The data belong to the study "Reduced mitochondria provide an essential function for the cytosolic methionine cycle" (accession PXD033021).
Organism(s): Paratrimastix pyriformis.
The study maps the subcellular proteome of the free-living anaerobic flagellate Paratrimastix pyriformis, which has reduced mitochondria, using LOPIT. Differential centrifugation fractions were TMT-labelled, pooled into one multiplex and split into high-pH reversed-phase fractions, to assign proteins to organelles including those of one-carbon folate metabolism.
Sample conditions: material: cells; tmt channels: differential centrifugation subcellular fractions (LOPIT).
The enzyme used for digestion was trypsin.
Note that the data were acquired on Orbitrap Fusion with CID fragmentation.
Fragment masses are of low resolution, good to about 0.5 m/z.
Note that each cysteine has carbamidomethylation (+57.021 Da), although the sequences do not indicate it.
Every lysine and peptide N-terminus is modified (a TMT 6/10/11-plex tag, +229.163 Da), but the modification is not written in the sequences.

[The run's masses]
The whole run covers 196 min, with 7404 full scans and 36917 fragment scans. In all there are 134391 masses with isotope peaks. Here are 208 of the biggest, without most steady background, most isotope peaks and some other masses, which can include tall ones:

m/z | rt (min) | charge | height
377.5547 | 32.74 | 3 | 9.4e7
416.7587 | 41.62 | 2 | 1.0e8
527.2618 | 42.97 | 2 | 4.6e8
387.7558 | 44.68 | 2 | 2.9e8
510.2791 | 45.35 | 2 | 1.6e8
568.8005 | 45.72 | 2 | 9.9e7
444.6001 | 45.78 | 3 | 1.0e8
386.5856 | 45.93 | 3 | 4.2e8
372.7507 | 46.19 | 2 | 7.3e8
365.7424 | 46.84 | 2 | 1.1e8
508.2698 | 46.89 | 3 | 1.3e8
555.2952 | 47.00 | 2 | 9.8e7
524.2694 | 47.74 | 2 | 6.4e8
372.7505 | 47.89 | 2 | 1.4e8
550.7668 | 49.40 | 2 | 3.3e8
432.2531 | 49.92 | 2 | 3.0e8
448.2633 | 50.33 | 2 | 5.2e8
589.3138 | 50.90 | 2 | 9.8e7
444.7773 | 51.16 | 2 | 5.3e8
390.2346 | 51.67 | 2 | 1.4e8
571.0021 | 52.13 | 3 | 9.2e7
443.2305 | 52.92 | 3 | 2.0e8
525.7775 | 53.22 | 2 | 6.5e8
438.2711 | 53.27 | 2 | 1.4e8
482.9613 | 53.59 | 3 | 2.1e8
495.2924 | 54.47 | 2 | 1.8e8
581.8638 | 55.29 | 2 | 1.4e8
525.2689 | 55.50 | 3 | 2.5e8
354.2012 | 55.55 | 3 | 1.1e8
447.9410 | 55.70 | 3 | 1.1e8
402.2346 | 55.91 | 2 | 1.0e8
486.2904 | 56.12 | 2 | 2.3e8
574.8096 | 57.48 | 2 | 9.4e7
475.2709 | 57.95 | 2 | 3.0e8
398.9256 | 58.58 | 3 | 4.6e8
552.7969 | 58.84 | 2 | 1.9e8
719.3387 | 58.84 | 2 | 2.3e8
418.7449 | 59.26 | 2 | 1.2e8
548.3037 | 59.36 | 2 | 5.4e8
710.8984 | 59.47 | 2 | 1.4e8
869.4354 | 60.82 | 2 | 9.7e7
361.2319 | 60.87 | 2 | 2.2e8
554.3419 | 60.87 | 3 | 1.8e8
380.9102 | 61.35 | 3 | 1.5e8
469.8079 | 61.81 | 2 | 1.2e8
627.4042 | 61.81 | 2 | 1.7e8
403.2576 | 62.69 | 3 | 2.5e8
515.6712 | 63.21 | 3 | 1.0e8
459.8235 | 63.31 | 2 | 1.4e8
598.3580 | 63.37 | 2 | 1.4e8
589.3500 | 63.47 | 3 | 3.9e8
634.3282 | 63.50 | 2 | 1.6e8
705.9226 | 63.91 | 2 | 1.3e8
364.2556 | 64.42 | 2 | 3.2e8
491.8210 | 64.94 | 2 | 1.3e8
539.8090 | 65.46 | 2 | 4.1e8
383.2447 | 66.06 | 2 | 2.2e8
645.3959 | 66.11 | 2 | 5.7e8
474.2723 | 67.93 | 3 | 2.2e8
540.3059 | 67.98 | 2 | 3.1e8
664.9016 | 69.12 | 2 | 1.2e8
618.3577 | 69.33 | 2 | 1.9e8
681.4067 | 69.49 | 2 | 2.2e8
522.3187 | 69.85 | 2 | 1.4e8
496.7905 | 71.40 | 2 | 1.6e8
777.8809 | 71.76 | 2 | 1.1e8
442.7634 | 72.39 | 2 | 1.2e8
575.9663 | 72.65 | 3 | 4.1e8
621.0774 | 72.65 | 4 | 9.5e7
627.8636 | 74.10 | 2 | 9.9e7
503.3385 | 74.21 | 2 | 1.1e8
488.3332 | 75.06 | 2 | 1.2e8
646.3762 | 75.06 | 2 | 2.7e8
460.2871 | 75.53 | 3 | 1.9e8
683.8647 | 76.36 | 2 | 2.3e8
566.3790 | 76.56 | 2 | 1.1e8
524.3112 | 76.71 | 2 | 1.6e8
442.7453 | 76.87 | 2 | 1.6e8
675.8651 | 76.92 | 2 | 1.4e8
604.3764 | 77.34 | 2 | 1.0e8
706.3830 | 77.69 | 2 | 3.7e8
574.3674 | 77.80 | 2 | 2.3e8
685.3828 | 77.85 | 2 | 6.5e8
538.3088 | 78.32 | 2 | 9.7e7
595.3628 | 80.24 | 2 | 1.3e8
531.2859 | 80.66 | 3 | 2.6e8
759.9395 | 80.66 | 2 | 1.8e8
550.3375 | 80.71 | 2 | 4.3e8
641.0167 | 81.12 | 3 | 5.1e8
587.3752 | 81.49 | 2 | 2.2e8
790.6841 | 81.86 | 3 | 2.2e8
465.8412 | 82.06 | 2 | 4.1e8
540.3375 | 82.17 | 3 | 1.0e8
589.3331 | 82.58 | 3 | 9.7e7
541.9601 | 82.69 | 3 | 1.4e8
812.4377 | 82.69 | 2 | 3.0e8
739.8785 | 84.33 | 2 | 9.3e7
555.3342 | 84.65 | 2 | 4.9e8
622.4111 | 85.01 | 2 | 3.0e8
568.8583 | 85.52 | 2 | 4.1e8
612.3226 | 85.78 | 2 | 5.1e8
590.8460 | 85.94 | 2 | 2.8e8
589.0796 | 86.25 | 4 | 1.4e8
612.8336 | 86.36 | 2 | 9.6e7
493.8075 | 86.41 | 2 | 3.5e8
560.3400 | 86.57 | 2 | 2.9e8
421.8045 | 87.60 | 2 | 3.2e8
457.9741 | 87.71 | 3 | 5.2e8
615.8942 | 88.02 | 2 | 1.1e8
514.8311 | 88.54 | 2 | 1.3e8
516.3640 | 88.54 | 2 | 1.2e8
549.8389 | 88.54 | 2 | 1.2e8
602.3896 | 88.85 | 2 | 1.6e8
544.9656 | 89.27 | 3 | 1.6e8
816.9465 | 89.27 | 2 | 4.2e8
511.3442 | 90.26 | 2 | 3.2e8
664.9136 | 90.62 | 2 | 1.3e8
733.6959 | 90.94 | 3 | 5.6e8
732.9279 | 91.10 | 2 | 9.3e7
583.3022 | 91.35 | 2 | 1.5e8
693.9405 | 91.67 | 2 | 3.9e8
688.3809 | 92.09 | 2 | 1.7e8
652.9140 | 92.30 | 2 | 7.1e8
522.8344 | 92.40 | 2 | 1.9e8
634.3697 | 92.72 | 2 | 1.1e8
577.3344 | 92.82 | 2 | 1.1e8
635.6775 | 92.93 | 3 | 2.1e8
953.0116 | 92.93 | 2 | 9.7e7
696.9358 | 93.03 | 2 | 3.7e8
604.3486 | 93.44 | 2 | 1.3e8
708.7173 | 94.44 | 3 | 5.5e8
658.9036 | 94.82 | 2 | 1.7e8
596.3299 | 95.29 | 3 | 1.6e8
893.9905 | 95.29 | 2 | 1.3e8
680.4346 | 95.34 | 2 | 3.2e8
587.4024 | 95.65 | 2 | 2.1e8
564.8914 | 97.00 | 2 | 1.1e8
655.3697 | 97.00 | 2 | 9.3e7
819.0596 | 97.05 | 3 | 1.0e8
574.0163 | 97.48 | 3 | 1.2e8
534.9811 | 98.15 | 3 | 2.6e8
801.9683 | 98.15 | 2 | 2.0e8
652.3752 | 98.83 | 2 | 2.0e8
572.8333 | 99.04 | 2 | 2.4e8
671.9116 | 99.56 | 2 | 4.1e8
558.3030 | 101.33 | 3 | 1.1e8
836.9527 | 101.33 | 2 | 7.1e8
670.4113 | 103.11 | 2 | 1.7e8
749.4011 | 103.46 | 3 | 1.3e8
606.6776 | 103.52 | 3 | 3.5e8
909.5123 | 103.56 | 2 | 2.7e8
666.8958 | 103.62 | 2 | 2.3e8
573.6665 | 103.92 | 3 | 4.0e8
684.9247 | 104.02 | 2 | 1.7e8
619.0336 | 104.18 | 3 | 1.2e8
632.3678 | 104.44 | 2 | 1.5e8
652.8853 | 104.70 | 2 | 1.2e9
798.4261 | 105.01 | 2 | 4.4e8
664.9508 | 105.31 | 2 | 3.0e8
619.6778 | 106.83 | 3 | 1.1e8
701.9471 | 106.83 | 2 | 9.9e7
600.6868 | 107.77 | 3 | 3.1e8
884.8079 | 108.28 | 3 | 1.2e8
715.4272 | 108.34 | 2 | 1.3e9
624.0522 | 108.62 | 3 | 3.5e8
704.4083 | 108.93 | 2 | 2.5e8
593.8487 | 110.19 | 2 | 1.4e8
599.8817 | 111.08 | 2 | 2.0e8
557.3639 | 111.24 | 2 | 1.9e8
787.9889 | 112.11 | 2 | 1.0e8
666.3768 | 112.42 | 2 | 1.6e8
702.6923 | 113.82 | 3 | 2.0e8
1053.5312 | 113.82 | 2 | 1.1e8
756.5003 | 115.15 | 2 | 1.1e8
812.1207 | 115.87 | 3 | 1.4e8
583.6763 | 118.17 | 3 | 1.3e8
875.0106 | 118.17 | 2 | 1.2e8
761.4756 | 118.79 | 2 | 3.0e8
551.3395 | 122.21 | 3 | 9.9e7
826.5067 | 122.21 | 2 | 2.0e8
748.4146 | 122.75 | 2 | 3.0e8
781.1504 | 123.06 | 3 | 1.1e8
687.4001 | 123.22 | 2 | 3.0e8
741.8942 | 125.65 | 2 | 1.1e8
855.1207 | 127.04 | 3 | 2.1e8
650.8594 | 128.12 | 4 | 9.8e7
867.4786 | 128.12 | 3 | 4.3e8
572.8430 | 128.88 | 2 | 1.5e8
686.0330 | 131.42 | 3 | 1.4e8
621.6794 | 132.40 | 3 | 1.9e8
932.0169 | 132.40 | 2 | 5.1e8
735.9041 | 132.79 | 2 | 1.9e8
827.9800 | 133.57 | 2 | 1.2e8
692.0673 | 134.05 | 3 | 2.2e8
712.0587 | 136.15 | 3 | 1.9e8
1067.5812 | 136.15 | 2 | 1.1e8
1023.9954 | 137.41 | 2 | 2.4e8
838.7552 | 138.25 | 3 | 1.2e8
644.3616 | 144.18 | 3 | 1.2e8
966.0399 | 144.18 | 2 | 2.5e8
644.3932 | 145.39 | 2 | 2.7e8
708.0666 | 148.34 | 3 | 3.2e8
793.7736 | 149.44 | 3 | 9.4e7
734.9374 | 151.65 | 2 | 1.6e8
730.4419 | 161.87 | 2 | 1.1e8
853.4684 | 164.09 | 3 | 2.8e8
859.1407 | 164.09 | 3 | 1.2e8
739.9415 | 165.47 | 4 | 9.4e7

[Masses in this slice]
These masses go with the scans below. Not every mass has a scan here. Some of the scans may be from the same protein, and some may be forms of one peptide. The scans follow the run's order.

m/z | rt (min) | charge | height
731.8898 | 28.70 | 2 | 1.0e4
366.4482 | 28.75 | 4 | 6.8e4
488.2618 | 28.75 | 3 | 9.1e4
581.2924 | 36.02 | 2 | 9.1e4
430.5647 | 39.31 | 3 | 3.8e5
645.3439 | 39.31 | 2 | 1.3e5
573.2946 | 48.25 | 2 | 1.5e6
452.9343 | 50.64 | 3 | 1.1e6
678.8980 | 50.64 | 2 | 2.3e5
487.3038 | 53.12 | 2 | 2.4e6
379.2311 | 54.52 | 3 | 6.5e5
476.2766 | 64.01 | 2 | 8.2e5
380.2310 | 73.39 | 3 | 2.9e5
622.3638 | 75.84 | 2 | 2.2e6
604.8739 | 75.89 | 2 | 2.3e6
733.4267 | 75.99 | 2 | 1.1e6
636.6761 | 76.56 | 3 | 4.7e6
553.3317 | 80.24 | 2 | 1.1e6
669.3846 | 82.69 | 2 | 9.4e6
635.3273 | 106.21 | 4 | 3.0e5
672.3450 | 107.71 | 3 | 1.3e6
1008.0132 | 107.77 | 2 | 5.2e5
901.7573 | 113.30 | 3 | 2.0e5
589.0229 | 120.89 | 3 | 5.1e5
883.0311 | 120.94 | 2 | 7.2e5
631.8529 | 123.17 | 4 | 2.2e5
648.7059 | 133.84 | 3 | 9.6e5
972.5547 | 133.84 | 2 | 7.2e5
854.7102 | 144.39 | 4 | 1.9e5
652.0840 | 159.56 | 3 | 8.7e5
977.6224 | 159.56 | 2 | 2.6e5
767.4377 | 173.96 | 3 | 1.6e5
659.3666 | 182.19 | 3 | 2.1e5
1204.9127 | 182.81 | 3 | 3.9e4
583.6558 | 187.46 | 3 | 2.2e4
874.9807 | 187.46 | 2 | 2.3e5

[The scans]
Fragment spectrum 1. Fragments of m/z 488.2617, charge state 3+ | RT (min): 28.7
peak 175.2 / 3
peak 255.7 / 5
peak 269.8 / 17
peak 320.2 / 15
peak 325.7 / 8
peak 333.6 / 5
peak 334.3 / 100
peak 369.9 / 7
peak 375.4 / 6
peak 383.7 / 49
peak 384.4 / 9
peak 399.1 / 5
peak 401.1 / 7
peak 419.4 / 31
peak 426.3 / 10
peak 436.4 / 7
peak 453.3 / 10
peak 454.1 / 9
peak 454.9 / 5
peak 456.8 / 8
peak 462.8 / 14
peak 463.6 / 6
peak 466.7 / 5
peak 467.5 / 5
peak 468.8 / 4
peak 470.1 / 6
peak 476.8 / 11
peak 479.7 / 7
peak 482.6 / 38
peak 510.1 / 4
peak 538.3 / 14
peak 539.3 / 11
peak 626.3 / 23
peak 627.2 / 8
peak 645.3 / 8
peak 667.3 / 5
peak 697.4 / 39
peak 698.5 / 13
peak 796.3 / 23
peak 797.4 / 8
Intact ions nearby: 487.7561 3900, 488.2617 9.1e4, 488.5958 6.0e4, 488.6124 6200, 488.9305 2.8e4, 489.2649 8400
Matched peaks:
175.2	y1 +R
426.3	y3 +NH
626.3	y5 +SI
697.4	y6 +A
796.3	y7 +V
399.1	y7++
401.1	b2 +GN
538.3	b3 +H
269.8	b3++
667.3	b4 +E
334.3	b4++
383.7	b5++ +V
419.4	b6++ +A
462.8	b7++ +S
482.6	parent-H2O+++
627.2	y5 M+1
698.5	y6 M+1
797.4	y7 M+1
Candidates, best first:
  GNHEVASINHR: 0.99

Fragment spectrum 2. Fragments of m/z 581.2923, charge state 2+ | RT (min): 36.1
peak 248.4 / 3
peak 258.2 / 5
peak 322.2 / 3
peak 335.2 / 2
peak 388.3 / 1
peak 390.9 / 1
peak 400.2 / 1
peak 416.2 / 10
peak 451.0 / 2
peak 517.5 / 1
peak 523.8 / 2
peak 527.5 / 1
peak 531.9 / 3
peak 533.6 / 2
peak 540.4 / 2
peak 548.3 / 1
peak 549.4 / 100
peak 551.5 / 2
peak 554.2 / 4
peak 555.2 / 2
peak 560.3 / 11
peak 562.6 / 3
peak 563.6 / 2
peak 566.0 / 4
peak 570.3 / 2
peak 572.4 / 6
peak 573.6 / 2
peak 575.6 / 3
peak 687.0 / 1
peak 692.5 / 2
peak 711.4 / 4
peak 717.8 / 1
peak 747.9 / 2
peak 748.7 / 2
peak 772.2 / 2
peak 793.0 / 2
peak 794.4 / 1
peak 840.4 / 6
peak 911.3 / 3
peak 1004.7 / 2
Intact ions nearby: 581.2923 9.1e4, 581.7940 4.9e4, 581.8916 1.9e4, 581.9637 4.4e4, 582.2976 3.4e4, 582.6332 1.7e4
Matched peaks:
322.2	y2 +M(ox)R
711.4	b5
840.4	b6 +E
572.4	parent-H2O++
Candidates, best first:
  ASPPEEM(ox)R: 0.90

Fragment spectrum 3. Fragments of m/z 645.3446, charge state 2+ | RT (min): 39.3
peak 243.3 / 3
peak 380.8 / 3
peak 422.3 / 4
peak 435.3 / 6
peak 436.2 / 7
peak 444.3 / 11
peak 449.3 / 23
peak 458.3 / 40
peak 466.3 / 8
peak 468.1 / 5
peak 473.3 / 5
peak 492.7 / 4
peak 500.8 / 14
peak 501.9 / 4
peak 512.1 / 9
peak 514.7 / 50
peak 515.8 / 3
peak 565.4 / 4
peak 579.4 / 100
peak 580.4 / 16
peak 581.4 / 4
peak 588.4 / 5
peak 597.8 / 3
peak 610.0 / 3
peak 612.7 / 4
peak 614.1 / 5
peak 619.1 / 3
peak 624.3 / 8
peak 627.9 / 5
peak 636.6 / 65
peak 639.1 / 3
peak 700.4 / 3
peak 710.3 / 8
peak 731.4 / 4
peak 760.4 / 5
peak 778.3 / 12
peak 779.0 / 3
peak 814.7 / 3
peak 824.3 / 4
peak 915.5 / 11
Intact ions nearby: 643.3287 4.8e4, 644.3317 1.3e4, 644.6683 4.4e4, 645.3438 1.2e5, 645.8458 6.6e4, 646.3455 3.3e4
Matched peaks:
512.1	y4
710.3	y6 +PT
824.3	y7 +N
466.3	b2 +VH
778.3	b5 +NPT
915.5	b6 +H
458.3	b6++
514.7	b7++ +I
579.4	b8++ +E
760.4	b5-H2O
449.3	b6-H2O++ or b2-NH3
636.6	parent-H2O++
Candidates, best first:
  VHNPTHIEN: 0.99

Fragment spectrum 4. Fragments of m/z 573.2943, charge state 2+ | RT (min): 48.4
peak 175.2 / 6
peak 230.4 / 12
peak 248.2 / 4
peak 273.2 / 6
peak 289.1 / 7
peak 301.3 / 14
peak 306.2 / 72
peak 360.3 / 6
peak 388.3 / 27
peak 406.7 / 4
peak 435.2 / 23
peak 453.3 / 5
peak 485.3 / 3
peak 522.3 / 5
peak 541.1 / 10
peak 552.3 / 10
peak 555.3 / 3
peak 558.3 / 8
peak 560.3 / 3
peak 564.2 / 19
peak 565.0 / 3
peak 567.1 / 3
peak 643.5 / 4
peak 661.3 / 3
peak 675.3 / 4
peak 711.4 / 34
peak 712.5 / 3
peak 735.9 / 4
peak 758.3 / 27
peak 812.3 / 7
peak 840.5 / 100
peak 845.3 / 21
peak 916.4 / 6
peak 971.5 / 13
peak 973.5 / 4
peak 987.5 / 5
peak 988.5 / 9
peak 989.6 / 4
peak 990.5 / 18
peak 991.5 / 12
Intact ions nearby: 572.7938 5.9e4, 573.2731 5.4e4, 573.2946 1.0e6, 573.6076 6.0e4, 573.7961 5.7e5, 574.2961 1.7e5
Compared with scan 2, this peptide measures about 16.00 Da lighter. Shared peaks include that scan's b5 and b6. Moved by the same mass: that scan's y2 to 306.2.
Matched peaks:
175.2	y1 +R
306.2	y2 +M
435.2	y3 +E
661.3	y5 +PE
758.3	y6 +P
845.3	y7 +S
301.3	b1 +A
388.3	b2 +S
485.3	b3 +P
711.4	b5 +PE
840.5	b6 +E
971.5	b7 +M
289.1	y2-NH3
273.2	a1
360.3	a2
712.5	b5 M+1
Candidates, best first:
  ASPPEEMR: 0.99

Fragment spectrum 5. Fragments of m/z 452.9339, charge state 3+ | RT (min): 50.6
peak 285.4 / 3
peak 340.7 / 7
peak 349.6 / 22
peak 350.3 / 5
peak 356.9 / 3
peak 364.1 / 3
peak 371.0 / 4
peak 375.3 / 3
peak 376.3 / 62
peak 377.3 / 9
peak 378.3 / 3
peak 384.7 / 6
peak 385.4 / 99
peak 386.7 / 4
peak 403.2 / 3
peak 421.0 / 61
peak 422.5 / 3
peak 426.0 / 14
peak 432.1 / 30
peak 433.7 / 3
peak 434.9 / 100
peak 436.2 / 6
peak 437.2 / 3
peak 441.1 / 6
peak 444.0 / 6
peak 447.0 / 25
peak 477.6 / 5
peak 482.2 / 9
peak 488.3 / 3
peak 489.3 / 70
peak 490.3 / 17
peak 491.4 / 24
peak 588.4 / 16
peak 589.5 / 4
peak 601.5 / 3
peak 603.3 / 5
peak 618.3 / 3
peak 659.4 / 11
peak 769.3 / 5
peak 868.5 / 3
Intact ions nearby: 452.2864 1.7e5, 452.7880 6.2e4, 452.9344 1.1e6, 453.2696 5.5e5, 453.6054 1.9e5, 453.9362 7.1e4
Matched peaks:
489.3	y2 +LK
588.4	y3 +V
659.4	y4 +A
482.2	b2 +DH
349.6	b4++ +SE
769.3	b5 +A
385.4	b5++
868.5	b6 +V
434.9	b6++
491.4	b7++ +L
376.3	y1 or b5-H2O++
447.0	parent-H2O+++
490.3	y2 M+1
589.5	y3 M+1
Candidates, best first:
  DHSEAVLK: 0.99

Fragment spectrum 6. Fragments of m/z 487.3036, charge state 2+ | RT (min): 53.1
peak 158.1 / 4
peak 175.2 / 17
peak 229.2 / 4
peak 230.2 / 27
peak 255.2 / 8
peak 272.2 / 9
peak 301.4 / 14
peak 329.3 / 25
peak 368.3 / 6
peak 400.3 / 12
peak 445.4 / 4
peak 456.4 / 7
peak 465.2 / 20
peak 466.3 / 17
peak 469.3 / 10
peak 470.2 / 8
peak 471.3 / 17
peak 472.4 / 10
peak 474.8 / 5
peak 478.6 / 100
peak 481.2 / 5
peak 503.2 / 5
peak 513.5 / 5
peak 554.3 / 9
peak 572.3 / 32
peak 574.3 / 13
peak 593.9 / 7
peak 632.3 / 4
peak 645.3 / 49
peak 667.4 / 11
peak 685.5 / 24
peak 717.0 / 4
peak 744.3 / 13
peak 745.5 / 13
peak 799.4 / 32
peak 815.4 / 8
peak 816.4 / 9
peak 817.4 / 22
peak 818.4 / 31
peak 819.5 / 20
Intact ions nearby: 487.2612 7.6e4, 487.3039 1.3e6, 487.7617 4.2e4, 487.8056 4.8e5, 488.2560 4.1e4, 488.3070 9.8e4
Matched peaks:
175.2	y1 +R
503.2	y4 +TLN
574.3	y5 +A
645.3	y6 +A
329.3	b1 +V
400.3	b2 +A
471.3	b3 +A
572.3	b4 +T
685.5	b5 +L
799.4	b6 +N
158.1	y1-NH3
272.2	y2-NH3
554.3	b4-H2O
667.4	b5-H2O
301.4	a1
478.6	parent-H2O++
Candidates, best first:
  VAATLNR: 0.99

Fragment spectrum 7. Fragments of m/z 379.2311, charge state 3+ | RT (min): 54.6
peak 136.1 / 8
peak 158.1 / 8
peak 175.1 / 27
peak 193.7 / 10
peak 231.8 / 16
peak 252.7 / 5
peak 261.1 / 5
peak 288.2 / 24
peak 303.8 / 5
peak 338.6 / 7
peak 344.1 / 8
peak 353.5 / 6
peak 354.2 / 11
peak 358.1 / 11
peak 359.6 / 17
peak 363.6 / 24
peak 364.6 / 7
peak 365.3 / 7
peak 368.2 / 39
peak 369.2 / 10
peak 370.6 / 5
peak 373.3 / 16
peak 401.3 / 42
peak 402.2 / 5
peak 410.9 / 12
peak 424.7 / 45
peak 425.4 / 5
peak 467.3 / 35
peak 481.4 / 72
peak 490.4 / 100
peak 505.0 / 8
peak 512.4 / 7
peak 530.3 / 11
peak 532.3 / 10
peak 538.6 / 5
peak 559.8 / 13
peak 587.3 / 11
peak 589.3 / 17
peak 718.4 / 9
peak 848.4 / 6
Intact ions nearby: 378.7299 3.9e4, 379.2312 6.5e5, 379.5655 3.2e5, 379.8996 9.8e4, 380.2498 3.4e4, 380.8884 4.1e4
Matched peaks:
175.1	y1 +R
288.2	y2 +L
401.3	y3 +L
530.3	y4 +E
587.3	y5 +G
193.7	b1++ +R
303.8	b3++ +YG
368.2	b4++ +E
848.4	b5 +L
424.7	b5++
481.4	b6++ +L
158.1	y1-NH3
512.4	y4-H2O
532.3	b2-NH3
589.3	b3-NH3
718.4	b4-NH3
373.3	parent-H2O+++
136.1	imm(Y)
402.2	y3 M+1
Candidates, best first:
  RYGELLR: 0.99

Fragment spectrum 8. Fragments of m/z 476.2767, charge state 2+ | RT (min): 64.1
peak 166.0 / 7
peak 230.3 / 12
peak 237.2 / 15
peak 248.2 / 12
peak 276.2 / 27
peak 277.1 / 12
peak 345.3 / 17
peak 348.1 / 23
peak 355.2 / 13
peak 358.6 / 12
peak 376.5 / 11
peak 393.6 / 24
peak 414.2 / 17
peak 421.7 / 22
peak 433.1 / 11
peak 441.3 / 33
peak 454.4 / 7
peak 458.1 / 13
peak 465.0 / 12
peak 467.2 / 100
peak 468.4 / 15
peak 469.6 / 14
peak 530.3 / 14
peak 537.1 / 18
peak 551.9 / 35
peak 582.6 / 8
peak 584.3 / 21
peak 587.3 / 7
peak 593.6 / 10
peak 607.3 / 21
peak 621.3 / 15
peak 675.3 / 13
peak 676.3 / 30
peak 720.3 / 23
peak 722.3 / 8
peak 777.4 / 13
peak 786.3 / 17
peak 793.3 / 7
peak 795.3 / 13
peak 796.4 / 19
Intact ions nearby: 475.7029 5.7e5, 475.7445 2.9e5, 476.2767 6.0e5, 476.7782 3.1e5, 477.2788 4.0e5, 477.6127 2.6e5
Matched peaks: nothing assigned
Candidates, best first: unidentified

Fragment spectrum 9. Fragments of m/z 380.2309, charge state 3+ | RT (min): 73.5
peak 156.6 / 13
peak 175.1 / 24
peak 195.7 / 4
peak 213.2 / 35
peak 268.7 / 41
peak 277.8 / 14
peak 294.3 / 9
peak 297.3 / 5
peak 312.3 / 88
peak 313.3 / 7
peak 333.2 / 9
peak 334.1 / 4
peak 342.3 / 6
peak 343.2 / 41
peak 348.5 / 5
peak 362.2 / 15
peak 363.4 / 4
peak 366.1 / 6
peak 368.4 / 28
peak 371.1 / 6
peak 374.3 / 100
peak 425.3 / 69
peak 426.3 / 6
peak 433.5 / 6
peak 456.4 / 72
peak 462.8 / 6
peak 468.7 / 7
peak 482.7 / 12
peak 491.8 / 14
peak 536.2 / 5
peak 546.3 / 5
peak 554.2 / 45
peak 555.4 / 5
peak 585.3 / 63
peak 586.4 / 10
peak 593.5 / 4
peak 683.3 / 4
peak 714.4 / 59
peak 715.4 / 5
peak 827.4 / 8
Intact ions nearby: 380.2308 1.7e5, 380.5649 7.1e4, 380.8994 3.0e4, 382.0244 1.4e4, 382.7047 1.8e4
Matched peaks:
175.1	y1 +R
312.3	y2 +H
156.6	y2++
425.3	y3 +L
213.2	y3++
554.2	y4 +E
277.8	y4++
683.3	y5 +E
342.3	y5++
343.2	b1 +I
456.4	b2 +L
585.3	b3 +E
714.4	b4 +E
827.4	b5 +L
482.7	b6++ +H
333.2	y5-H2O++
374.3	parent-H2O+++
426.3	y3 M+1
555.4	y4 M+1
586.4	b3 M+1
715.4	b4 M+1
Candidates, best first:
  ILEELHR: 0.99

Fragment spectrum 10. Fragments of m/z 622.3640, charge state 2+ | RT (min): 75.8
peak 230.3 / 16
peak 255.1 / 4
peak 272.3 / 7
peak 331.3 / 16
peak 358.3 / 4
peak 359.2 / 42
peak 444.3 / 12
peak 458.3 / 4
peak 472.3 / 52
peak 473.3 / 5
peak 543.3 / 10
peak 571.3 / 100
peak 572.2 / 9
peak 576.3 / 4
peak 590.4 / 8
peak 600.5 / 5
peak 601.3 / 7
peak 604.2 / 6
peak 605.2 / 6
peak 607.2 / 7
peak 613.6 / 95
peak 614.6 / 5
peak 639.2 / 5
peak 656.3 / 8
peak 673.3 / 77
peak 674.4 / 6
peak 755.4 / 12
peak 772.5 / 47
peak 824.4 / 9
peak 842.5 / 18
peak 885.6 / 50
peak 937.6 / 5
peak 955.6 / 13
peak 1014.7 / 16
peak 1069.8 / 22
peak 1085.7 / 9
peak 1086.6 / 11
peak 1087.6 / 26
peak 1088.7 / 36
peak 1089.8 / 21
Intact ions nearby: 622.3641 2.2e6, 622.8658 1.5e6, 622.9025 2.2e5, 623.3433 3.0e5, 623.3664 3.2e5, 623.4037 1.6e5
Matched peaks:
576.3	y5
673.3	y6 +P
772.5	y7 +V
885.6	y8 +I
359.2	b1 +E
472.3	b2 +I
571.3	b3 +V
842.5	b6 +PSS
955.6	b7 +L
272.3	y2-NH3
656.3	y6-NH3
824.4	b6-H2O
937.6	b7-H2O
331.3	a1
444.3	a2
543.3	a3
755.4	b5 or y7-NH3
613.6	parent-H2O++
473.3	b2 M+1
572.2	b3 M+1
674.4	y6 M+1
Candidates, best first:
  EIVPSSLNR: 0.99

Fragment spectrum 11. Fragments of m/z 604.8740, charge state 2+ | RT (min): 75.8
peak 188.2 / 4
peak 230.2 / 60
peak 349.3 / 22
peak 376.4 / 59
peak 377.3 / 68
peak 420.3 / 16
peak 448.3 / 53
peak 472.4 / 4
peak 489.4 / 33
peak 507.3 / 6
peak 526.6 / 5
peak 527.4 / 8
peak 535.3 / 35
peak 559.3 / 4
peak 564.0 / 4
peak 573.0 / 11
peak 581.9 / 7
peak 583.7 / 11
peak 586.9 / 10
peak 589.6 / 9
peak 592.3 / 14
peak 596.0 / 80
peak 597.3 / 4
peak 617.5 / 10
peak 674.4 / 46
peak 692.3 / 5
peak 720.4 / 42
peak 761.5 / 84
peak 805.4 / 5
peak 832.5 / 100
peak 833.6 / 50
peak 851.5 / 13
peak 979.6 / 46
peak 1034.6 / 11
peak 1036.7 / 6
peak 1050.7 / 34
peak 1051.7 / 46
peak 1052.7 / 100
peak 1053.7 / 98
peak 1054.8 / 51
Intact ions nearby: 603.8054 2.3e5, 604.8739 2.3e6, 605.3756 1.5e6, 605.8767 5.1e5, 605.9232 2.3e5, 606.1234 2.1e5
Matched peaks:
376.4	y1 +K
489.4	y2 +L
617.5	y3 +Q
674.4	y4 +G
761.5	y5 +S
832.5	y6 +A
377.3	b1 +F
448.3	b2 +A
535.3	b3 +S
592.3	b4 +G
720.4	b5 +Q
472.4	y2-NH3
349.3	a1
420.3	a2
507.3	a3
692.3	a5
805.4	a6
596.0	parent-H2O++
833.6	y6 M+1
Candidates, best first:
  FASGQLK: 0.99

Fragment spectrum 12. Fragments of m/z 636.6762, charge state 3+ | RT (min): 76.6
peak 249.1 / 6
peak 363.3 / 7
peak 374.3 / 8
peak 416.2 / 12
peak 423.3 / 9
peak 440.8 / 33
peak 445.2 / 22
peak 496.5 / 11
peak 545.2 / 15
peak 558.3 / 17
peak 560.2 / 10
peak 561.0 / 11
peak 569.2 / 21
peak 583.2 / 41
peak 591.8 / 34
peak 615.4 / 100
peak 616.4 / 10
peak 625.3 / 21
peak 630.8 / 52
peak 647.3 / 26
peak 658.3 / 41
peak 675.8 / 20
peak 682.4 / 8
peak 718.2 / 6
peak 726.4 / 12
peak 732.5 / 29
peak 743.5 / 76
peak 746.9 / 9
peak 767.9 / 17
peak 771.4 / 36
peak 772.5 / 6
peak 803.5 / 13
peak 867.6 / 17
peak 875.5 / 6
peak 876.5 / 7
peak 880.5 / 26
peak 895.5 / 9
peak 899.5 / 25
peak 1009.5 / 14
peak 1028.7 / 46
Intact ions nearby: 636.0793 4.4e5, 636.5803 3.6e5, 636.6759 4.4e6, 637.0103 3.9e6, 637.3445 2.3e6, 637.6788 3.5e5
Matched peaks:
374.3	y3 +AQR
445.2	y4 +A
558.3	y5 +L
615.4	y6 +G
743.5	y7 +Q
880.5	y8 +H
440.8	y8++
1009.5	y9 +E
569.2	y10++ +Q
682.4	y12++ +LL
746.9	y13++ +E
416.2	b2 +AD
545.2	b3 +E
658.3	b4 +L
771.4	b5 +L
899.5	b6 +Q
583.2	b8++ +EH
647.3	b9++ +Q
675.8	b10++ +G
732.5	b11++ +L
767.9	b12++ +A
803.5	b13++ +A
867.6	b14++ +Q
726.4	y7-NH3
363.3	y7-H2O++
496.5	y9-H2O++
630.8	parent-H2O+++
616.4	y6 M+1
772.5	b5 M+1
Candidates, best first:
  ADELLQEHQGLAAQR: 0.99

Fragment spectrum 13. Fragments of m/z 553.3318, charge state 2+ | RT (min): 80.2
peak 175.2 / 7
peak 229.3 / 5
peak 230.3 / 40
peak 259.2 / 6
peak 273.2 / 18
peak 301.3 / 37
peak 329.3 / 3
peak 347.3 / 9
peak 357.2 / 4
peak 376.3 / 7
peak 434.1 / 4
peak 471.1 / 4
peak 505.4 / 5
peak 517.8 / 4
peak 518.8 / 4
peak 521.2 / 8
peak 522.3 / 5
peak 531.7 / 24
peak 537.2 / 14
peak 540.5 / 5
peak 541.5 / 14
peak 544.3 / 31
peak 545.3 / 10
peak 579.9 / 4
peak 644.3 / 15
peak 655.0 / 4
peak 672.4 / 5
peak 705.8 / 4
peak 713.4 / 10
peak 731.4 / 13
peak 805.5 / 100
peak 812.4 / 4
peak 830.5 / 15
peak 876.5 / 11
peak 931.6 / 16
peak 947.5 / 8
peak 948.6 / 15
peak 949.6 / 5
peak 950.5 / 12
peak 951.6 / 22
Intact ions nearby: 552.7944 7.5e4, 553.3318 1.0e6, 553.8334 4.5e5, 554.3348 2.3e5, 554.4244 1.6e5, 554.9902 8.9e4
Matched peaks:
175.2	y1 +R
805.5	y7
301.3	b1 +A
644.3	b4 +PFV
731.4	b5 +S
830.5	b6 +V
931.6	b7 +T
259.2	y2-NH3
357.2	y3-H2O
713.4	b5-H2O
812.4	b6-H2O
273.2	a1
544.3	parent-H2O++
Candidates, best first:
  APFVSVTR: 0.99

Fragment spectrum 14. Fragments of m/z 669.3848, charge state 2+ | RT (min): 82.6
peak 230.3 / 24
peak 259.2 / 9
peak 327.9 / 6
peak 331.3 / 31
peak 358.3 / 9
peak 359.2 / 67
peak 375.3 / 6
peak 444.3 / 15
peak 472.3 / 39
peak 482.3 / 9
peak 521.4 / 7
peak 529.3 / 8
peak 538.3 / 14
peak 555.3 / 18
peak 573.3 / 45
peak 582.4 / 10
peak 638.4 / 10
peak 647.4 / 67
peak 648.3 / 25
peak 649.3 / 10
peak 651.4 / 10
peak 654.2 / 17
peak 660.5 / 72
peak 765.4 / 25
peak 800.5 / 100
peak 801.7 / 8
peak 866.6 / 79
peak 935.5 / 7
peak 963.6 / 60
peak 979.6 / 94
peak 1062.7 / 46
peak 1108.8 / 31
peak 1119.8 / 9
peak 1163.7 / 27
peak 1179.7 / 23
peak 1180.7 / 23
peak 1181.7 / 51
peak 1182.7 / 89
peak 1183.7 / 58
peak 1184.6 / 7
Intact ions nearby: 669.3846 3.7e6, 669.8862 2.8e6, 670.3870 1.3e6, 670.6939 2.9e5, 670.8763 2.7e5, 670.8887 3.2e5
Matched peaks:
375.3	y3 +VTR
538.3	y4 +Y
765.4	y6 +VQ
866.6	y7 +T
979.6	y8 +I
359.2	b1 +E
472.3	b2 +I
573.3	b3 +T
800.5	b5 +VQ
963.6	b6 +Y
1062.7	b7 +V
1163.7	b8 +T
259.2	y2-NH3
358.3	y3-NH3
521.4	y4-NH3
555.3	b3-H2O
331.3	a1
444.3	a2
935.5	a6
660.5	parent-H2O++
Candidates, best first:
  EITVQYVTR: 0.99

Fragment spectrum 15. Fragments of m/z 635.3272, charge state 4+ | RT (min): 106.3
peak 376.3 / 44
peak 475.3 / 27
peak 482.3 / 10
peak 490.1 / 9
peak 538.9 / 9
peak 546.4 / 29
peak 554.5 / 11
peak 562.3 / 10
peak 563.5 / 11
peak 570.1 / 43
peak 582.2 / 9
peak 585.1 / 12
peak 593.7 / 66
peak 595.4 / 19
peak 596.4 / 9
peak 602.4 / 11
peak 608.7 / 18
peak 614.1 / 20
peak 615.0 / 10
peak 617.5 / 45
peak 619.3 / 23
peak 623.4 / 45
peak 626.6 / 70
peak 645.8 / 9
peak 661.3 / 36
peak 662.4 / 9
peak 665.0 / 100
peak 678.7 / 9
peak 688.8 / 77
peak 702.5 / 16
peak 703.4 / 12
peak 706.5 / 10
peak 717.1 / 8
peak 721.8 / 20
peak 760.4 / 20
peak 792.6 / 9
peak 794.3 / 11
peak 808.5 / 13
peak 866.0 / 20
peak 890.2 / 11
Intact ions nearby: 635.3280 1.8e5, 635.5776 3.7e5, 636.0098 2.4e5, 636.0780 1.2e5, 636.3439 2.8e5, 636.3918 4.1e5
Matched peaks:
376.3	y1 +K
475.3	y2 +V
546.4	y3 +A
760.4	y5 +VD
792.6	y12++
866.0	y13++ +F
562.3	b3 +NFA
808.5	b5 +FV
570.1	b12+++
890.2	b13++ +A
593.7	b13+++
626.6	b14+++ +V
665.0	b15+++ +D
688.8	b16+++ +A
661.3	y10++ or y4
Candidates, best first:
  NFAFVFM(ox)DTHDHAVDAVK: 0.99

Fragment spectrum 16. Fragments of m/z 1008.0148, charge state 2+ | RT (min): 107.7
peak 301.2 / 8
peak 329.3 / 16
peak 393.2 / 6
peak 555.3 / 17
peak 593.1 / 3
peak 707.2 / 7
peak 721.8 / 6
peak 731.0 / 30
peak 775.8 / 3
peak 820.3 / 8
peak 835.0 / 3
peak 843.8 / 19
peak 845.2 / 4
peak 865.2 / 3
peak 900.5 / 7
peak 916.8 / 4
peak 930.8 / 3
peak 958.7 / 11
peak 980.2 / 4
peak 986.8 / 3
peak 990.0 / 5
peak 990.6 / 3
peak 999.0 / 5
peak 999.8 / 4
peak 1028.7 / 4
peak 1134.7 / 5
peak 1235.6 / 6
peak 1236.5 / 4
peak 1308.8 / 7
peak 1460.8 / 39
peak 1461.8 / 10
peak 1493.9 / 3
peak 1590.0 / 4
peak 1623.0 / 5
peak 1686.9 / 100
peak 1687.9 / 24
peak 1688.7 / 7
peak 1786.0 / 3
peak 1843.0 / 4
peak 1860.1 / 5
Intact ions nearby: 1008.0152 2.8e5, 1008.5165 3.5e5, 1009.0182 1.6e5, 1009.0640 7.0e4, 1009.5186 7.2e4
Matched peaks:
393.2	y3 +SMR
593.1	y5 +AE
707.2	y6 +N
820.3	y7 +I
1134.7	y9 +QW
1235.6	y10 +T
1460.8	y12 +PQ
731.0	y12++
1590.0	y13 +E
1686.9	y14 +P
843.8	y14++
329.3	b1 +V
555.3	b3 +PE
1308.8	b9
1493.9	b11 +NA
1623.0	b12 +E
835.0	y14-H2O++
301.2	a1
999.0	parent-H2O++
1236.5	y10 M+1
1461.8	y12 M+1
1687.9	y14 M+1
Candidates, best first:
  VPEPQTQWINAESMR: 0.99

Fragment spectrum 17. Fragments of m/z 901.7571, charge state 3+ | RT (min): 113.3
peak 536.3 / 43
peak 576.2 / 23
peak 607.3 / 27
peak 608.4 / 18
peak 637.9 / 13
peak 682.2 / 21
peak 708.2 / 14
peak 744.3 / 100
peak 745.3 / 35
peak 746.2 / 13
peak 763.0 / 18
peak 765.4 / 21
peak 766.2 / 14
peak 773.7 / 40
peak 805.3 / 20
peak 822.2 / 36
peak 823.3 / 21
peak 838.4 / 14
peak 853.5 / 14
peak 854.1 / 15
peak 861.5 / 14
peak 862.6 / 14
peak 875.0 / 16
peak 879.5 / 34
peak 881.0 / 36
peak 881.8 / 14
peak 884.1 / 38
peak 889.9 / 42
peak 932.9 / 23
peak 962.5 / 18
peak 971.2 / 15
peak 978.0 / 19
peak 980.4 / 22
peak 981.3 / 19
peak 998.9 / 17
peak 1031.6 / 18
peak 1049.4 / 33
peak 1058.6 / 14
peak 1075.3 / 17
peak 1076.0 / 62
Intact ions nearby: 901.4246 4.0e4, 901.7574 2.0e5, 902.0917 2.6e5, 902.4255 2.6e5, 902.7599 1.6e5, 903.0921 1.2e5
Matched peaks:
536.3	y2 +CK
607.3	y3 +A
708.2	y4 +T
765.4	y5 +G
822.2	y6 +G
879.5	y7 +G
980.4	y8 +T
576.2	b2 +WC
744.3	b4 +PA
1058.6	b7 +PGC
682.2	b10++ +SFA
998.9	b17++
962.5	y8-H2O
853.5	b13-H2O++
1049.4	b18++ or y9-H2O
745.3	b4 M+1
766.2	y5 M+1
823.3	y6 M+1
Candidates, best first:
  WCPAPGCSFACISTGGGTACK: 0.99

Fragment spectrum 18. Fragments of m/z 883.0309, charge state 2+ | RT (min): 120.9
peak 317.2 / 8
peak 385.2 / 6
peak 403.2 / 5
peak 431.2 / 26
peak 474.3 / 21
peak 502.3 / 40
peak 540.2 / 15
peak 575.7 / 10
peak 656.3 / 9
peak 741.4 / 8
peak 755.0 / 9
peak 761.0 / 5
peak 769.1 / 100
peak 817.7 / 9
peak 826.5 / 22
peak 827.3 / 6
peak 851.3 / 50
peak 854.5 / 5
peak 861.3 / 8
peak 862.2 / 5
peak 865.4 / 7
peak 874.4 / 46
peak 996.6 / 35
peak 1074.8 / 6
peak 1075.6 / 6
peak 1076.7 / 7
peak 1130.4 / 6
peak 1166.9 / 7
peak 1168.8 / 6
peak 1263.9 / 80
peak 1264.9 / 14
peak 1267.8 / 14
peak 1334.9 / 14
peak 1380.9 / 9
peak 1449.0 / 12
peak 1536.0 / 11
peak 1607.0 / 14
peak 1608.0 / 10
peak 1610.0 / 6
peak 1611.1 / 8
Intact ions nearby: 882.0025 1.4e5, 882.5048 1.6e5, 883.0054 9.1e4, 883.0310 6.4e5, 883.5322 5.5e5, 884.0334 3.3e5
Matched peaks:
385.2	y3 +RPL
996.6	y9
1166.9	y11 +GI
1263.9	y12 +P
1334.9	y13 +A
1449.0	y14 +N
317.2	b1 +S
431.2	b2 +N
502.3	b3 +A
656.3	b5 +PG
1168.8	b10
1267.8	b11 +V
1380.9	b12 +I
817.7	b14++ +RP
403.2	a2
474.3	a3
741.4	a6
854.5	a7
874.4	parent-H2O++
1264.9	y12 M+1
Candidates, best first:
  SNAPGILNTAVIRPL: 0.99

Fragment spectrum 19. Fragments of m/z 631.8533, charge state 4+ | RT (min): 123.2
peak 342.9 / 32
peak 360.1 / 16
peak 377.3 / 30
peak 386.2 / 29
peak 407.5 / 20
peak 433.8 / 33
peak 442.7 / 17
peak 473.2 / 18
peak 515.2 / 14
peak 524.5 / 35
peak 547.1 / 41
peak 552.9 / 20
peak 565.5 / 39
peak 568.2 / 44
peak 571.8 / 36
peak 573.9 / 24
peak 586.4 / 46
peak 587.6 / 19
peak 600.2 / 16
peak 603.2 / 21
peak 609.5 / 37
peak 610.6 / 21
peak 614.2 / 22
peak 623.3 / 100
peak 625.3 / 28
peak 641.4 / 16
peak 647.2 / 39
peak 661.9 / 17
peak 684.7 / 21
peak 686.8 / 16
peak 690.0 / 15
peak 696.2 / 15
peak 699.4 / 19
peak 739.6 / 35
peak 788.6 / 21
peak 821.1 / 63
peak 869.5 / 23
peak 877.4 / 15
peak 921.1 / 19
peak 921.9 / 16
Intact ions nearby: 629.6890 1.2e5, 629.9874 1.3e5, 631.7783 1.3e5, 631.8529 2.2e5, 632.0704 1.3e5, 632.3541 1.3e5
Matched peaks:
360.1	y3 +GQR
473.2	y4 +L
586.4	y5 +L
699.4	y6 +L
869.5	y8 +GL
568.2	y11++ +GAH
625.3	y12++ +N(deam)
690.0	y13++ +E
739.6	y14++ +V
821.1	y15++ +Y
877.4	y16++ +L
921.1	y17++ +S
342.9	b4++
386.2	b5++ +S
524.5	b7++ +LY
573.9	b8++ +V
696.2	b10++ +EN(deam)
552.9	b13+++ +GAH
571.8	b14+++ +G
609.5	b15+++ +L
647.2	b16+++ +L
587.6	y5 M+1
Candidates, best first:
  AVFHSLYVEN(deam)GAHGLLLLGQR: 0.95

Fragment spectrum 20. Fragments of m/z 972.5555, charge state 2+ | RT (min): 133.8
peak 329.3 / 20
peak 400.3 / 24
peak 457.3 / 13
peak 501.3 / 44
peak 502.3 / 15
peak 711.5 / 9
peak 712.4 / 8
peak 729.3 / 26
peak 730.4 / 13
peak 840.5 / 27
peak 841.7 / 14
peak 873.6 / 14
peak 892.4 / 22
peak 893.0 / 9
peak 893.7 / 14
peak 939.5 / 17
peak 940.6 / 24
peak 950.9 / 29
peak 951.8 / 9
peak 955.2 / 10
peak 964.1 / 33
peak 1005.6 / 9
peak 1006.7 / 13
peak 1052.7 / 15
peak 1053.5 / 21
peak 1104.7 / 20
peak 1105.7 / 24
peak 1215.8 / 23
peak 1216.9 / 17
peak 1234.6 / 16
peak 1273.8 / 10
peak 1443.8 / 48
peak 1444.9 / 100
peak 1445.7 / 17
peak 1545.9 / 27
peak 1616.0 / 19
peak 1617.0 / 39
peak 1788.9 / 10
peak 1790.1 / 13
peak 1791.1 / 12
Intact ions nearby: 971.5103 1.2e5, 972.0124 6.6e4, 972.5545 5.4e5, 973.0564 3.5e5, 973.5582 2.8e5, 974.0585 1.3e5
Matched peaks:
729.3	y7
892.4	y8 +Y
1005.6	y9 +L
1104.7	y10 +V
1443.8	y13 +PLE
1616.0	y15 +AT
329.3	b1 +V
400.3	b2 +A
501.3	b3 +T
711.5	b5 +PL
840.5	b6 +E
939.5	b7 +V
1052.7	b8 +L
1215.8	b9 +Y
502.3	b3 M+1
730.4	y7 M+1
1216.9	b9 M+1
Candidates, best first:
  VATPLEVLYGPETVAR: 0.99

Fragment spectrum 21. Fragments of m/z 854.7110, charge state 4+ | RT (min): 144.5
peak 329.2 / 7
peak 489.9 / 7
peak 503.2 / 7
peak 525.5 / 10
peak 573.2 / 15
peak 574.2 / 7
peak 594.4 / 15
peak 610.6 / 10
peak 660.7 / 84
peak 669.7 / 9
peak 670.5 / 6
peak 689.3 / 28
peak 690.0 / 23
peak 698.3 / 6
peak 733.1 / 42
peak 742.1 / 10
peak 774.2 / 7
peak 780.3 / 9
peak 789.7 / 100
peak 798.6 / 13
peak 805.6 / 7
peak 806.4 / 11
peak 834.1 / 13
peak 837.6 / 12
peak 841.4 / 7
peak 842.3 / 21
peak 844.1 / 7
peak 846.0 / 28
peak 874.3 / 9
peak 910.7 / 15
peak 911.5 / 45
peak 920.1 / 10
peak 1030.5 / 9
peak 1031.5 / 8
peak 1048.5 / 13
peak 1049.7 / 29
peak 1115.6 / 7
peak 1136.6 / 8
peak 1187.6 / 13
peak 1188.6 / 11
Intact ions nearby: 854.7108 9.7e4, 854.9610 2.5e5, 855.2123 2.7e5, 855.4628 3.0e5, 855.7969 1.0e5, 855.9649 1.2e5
Matched peaks:
573.2	y5
660.7	y6 +S
874.3	y8 +TI
1187.6	y11 +PTD
594.4	y11++
911.5	y18++
489.9	b8++
1049.7	b9 +A
525.5	b9++
1136.6	b10 +S
742.1	b14++
798.6	b15++ +L
1115.6	b22++
1030.5	y21-H2O++
837.6	a7
574.2	y5 M+1
1188.6	y11 M+1
Candidates, best first:
  VPTAAPVLASTTGSLLPPGPTAPTDTISPEDGR: 0.90

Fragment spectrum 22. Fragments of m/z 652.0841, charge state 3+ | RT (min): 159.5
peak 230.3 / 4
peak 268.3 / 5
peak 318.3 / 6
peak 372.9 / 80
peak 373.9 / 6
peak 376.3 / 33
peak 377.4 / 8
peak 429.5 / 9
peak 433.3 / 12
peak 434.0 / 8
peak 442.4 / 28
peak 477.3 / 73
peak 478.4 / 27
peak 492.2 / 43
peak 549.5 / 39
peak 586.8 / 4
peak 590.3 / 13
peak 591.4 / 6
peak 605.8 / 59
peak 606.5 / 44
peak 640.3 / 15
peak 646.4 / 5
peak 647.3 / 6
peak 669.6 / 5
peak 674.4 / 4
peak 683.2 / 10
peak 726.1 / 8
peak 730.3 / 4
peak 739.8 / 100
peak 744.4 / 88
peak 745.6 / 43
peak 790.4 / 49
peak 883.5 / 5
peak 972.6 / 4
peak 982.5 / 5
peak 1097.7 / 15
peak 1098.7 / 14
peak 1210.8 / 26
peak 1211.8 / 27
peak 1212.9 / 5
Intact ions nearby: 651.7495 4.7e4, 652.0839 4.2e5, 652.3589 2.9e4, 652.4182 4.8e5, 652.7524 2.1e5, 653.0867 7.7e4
Matched peaks:
376.3	y1 +K
477.3	y2 +T
590.3	y3 +I
647.3	y4 +G
744.4	y5 +P
372.9	y5++
429.5	y6++ +L
972.6	y7 +D
669.6	b4
883.5	b6 +TL
982.5	b7 +V
492.2	b7++
1097.7	b8 +D
549.5	b8++
1210.8	b9 +L
605.8	b9++
683.2	b11++ +PG
739.8	b12++ +I
790.4	b13++ +T
442.4	b2 or b6++
377.4	y1 M+1
478.4	y2 M+1
591.4	y3 M+1
745.6	y5 M+1
Candidates, best first:
  VLNLTLVDLPGITK: 0.99

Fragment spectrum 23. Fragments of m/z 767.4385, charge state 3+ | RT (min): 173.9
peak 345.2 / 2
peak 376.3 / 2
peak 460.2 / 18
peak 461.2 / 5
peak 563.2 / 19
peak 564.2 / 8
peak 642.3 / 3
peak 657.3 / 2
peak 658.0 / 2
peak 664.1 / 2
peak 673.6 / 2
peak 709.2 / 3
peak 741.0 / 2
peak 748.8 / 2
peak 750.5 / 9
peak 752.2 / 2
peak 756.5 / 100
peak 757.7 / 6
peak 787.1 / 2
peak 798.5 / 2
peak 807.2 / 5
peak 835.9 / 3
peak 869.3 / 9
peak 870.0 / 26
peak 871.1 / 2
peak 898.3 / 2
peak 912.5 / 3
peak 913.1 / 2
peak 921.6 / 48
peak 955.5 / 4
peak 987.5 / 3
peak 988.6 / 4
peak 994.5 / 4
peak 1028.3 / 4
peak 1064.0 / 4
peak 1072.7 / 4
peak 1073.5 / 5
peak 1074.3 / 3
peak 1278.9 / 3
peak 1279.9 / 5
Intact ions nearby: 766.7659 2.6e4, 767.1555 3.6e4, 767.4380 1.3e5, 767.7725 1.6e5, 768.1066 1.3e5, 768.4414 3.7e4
Matched peaks:
563.2	y5
987.5	y9
345.2	b1 +D
460.2	b2 +D
798.5	b5 +PLQ
657.3	b9++
869.3	b13++
1028.3	b16++ +GLF
642.3	a4
461.2	b2 M+1
564.2	y5 M+1
Candidates, best first:
  DDPLQLVFRPLVDGLFAR: 0.75
  other: 0.25

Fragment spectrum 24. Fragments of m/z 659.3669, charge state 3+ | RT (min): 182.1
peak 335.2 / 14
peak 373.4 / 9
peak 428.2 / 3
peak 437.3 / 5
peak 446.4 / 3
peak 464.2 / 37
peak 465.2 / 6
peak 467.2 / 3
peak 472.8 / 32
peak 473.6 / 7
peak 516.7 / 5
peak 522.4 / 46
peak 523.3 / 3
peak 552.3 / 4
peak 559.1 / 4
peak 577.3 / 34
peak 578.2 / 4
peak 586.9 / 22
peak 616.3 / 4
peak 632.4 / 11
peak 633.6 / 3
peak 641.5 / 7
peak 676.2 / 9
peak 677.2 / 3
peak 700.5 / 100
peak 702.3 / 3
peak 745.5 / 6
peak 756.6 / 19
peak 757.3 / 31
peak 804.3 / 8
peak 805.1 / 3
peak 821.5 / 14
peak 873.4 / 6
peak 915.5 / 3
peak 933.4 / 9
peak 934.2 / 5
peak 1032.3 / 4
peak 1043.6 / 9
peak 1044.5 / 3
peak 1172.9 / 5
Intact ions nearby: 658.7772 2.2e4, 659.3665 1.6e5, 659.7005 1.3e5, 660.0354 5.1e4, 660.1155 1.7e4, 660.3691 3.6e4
Matched peaks:
335.2	y2 +CR
464.2	y3 +E
577.3	y4 +I
676.2	y5 +V
804.3	y6 +Q
933.4	y7 +E
467.2	y7++
1032.3	y8 +V
516.7	y8++
552.3	y9++ +A
616.3	y10++ +Q
632.4	b4
745.5	b5 +L
373.4	b5++
873.4	b6 +Q
472.8	b7++ +A
1043.6	b8 +V
522.4	b8++
586.9	b9++ +E
700.5	b11++ +QV
757.3	b12++ +I
821.5	b13++ +E
915.5	y7-H2O
465.2	y3 M+1
578.2	y4 M+1
633.6	b4 M+1
677.2	y5 M+1
1044.5	b8 M+1
Candidates, best first:
  AAFILQAVEQVIECR: 0.99

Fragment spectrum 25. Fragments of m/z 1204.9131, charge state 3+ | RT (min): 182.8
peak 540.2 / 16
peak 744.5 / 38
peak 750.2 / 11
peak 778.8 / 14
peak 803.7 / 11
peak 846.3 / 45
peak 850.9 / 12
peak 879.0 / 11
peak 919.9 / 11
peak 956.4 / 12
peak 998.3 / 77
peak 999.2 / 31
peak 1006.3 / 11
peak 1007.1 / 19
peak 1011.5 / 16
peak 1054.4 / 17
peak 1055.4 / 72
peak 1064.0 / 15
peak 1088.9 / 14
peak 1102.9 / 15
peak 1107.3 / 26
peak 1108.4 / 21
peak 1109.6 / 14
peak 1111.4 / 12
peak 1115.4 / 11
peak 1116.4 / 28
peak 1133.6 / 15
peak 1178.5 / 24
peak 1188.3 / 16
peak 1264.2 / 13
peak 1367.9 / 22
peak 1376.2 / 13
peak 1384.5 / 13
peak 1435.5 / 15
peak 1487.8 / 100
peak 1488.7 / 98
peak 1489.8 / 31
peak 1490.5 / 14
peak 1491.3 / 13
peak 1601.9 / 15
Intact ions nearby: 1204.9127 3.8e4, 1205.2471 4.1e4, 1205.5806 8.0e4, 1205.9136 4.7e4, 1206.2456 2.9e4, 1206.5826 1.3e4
Matched peaks:
846.3	y7
1133.6	y10 +DTA
1487.8	y13 +PAW
744.5	y13++
540.2	b2 +YF
750.2	b4 +PI
956.4	b14++
1007.1	b15++ +T
1064.0	b16++ +I
1384.5	b22++
1116.4	y10-NH3
1601.9	y28-H2O++
998.3	b15-H2O++
1054.4	b16-H2O++
1102.9	b17-H2O++
Candidates, best first:
  YFPIMEGVCNDIDQTIPAWDTAPLCLGMR: 0.60
  other: 0.40

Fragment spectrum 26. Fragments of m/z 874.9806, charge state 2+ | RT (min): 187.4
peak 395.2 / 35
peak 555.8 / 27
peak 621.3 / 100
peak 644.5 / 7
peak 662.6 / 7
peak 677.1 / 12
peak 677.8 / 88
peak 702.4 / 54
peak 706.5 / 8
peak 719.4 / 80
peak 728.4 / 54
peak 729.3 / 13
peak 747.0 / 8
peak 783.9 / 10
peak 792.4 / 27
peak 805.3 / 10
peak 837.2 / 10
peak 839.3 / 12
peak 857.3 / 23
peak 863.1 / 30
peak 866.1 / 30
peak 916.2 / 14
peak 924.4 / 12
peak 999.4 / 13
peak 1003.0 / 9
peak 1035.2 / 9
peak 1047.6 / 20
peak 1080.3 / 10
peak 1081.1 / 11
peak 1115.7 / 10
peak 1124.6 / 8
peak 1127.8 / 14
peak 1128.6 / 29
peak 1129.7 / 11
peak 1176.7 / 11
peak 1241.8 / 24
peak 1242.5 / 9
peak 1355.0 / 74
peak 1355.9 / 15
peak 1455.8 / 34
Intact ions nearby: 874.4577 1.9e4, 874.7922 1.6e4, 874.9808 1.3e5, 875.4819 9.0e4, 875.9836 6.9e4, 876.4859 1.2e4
Matched peaks:
395.2	y3 +TQF
621.3	y5 +LI
1047.6	y9
1176.7	y10 +E
702.4	b4
1128.6	b8
1241.8	b9 +L
1355.0	b10 +I
1455.8	b11 +T
866.1	parent-H2O++
1129.7	b8 M+1
1355.9	b10 M+1
Candidates, best first:
  TELEPLSELITQF: 0.99

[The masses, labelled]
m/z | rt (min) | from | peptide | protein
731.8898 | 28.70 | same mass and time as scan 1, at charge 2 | GNHEVASINHR | Serine/threonine-protein phosphatase (A0ABQ8UFR1)
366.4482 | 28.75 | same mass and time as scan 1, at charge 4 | GNHEVASINHR | Serine/threonine-protein phosphatase (A0ABQ8UFR1)
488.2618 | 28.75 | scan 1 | GNHEVASINHR | Serine/threonine-protein phosphatase (A0ABQ8UFR1)
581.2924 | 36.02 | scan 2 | ASPPEEM(ox)R | Dynamin-related protein (A0ABQ8U805)
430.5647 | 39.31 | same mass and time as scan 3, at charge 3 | VHNPTHIEN | Serine/threonine-protein phosphatase (A0ABQ8UFR1)
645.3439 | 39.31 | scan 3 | VHNPTHIEN | Serine/threonine-protein phosphatase (A0ABQ8UFR1)
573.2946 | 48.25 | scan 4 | ASPPEEMR | Dynamin-related protein (A0ABQ8U805)
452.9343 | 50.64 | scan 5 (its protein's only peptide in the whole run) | DHSEAVLK | Uncharacterized protein (A0ABQ8UJR9) (rests on one peptide)
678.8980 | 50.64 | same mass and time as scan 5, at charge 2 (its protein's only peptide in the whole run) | DHSEAVLK | Uncharacterized protein (A0ABQ8UJR9) (rests on one peptide)
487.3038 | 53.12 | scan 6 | VAATLNR | tRNA threonylcarbamoyladenosine dehydratase 2 (A0ABQ8UP67)
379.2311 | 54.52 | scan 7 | RYGELLR | Maintenance of ploidy protein mob1 (A0ABQ8UF37)
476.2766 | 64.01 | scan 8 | unlabelled | -
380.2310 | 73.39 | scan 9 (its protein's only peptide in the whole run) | ILEELHR | DUF1997 domain-containing protein (A0ABQ8UES7) (rests on one peptide)
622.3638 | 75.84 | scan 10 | EIVPSSLNR | tRNA threonylcarbamoyladenosine dehydratase 2 (A0ABQ8UP67)
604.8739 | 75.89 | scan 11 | FASGQLK | RBR-type E3 ubiquitin transferase (A0ABQ8UBV6)
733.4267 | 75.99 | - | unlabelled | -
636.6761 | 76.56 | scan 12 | ADELLQEHQGLAAQR | Dynamin-related protein (A0ABQ8U805)
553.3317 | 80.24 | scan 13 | APFVSVTR | NYN domain-containing protein (A0ABQ8UR02)
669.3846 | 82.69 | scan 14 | EITVQYVTR | RNA recognition motif domain (A0ABQ8UXD5)
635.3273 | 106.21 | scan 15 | NFAFVFM(ox)DTHDHAVDAVK | RNA recognition motif domain (A0ABQ8UXD5)
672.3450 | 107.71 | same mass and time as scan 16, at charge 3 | VPEPQTQWINAESMR | tRNA threonylcarbamoyladenosine dehydratase 2 (A0ABQ8UP67)
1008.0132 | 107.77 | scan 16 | VPEPQTQWINAESMR | tRNA threonylcarbamoyladenosine dehydratase 2 (A0ABQ8UP67)
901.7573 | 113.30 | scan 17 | WCPAPGCSFACISTGGGTACK | RBR-type E3 ubiquitin transferase (A0ABQ8UBV6)
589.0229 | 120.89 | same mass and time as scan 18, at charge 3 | SNAPGILNTAVIRPL | 3-beta hydroxysteroid dehydrogenase (A0ABQ8UQW1)
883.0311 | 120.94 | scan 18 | SNAPGILNTAVIRPL | 3-beta hydroxysteroid dehydrogenase (A0ABQ8UQW1)
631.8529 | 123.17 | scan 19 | AVFHSLYVEN(deam)GAHGLLLLGQR | 3-beta hydroxysteroid dehydrogenase (A0ABQ8UQW1)
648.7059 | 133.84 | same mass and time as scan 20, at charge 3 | VATPLEVLYGPETVAR | tRNA threonylcarbamoyladenosine dehydratase 2 (A0ABQ8UP67)
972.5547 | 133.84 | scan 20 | VATPLEVLYGPETVAR | tRNA threonylcarbamoyladenosine dehydratase 2 (A0ABQ8UP67)
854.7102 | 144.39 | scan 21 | VPTAAPVLASTTGSLLPPGPTAPTDTISPEDGR | Serine/threonine-protein phosphatase (A0ABQ8UFR1)
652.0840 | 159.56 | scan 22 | VLNLTLVDLPGITK | Dynamin-related protein (A0ABQ8U805)
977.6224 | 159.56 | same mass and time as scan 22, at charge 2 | VLNLTLVDLPGITK | Dynamin-related protein (A0ABQ8U805)
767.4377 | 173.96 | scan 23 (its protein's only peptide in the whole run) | DDPLQLVFRPLVDGLFAR (uncertain) | Ubiquitin conjugation factor E4 core domain-containing protein (A0ABQ8UP63), if the peptide is right (rests on one peptide)
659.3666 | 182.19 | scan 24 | AAFILQAVEQVIECR | RBR-type E3 ubiquitin transferase (A0ABQ8UBV6)
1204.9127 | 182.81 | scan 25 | YFPIMEGVCNDIDQTIPAWDTAPLCLGMR (uncertain) | 3-beta hydroxysteroid dehydrogenase (A0ABQ8UQW1), if the peptide is right
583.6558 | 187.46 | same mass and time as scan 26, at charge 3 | TELEPLSELITQF | Maintenance of ploidy protein mob1 (A0ABQ8UF37)
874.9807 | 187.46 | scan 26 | TELEPLSELITQF | Maintenance of ploidy protein mob1 (A0ABQ8UF37)

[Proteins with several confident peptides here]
- Scans 1, 3 and 21: 3 peptides of Serine/threonine-protein phosphatase (PAPYR_7373, A0ABQ8UFR1). These scans cover residues 427-435, 453-485 and 598-608 of its 844 residues.
- Scans 2, 4, 12 and 22: 3 peptides of Dynamin-related protein (PAPYR_10702, A0ABQ8U805). These scans cover residues 132-145, 488-495 and 708-722 of its 805 residues.
- Scans 6, 10, 16 and 20: 4 peptides of tRNA threonylcarbamoyladenosine dehydratase 2 (PAPYR_2834, A0ABQ8UP67). These scans cover residues 75-83, 374-388 and 465-487 of its 550 residues.
- Scans 7 and 26: 2 peptides of Maintenance of ploidy protein mob1 (PAPYR_6537, A0ABQ8UF37). These scans cover residues 26-32 and 201-213 of its 216 residues.
- Scans 11, 17 and 24: 3 peptides of RBR-type E3 ubiquitin transferase (PAPYR_10359, A0ABQ8UBV6). These scans cover residues 196-216, 349-355 and 375-389 of its 465 residues.
- Scans 14 and 15: 2 peptides of RNA recognition motif domain (PAPYR_1198, A0ABQ8UXD5). These scans cover residues 42-59 and 165-173 of its 359 residues.
- Scans 18 and 19: 2 peptides of 3-beta hydroxysteroid dehydrogenase (PAPYR_2135, A0ABQ8UQW1). These scans cover residues 162-176 and 213-233 of its 483 residues. Scan 25 may belong here too.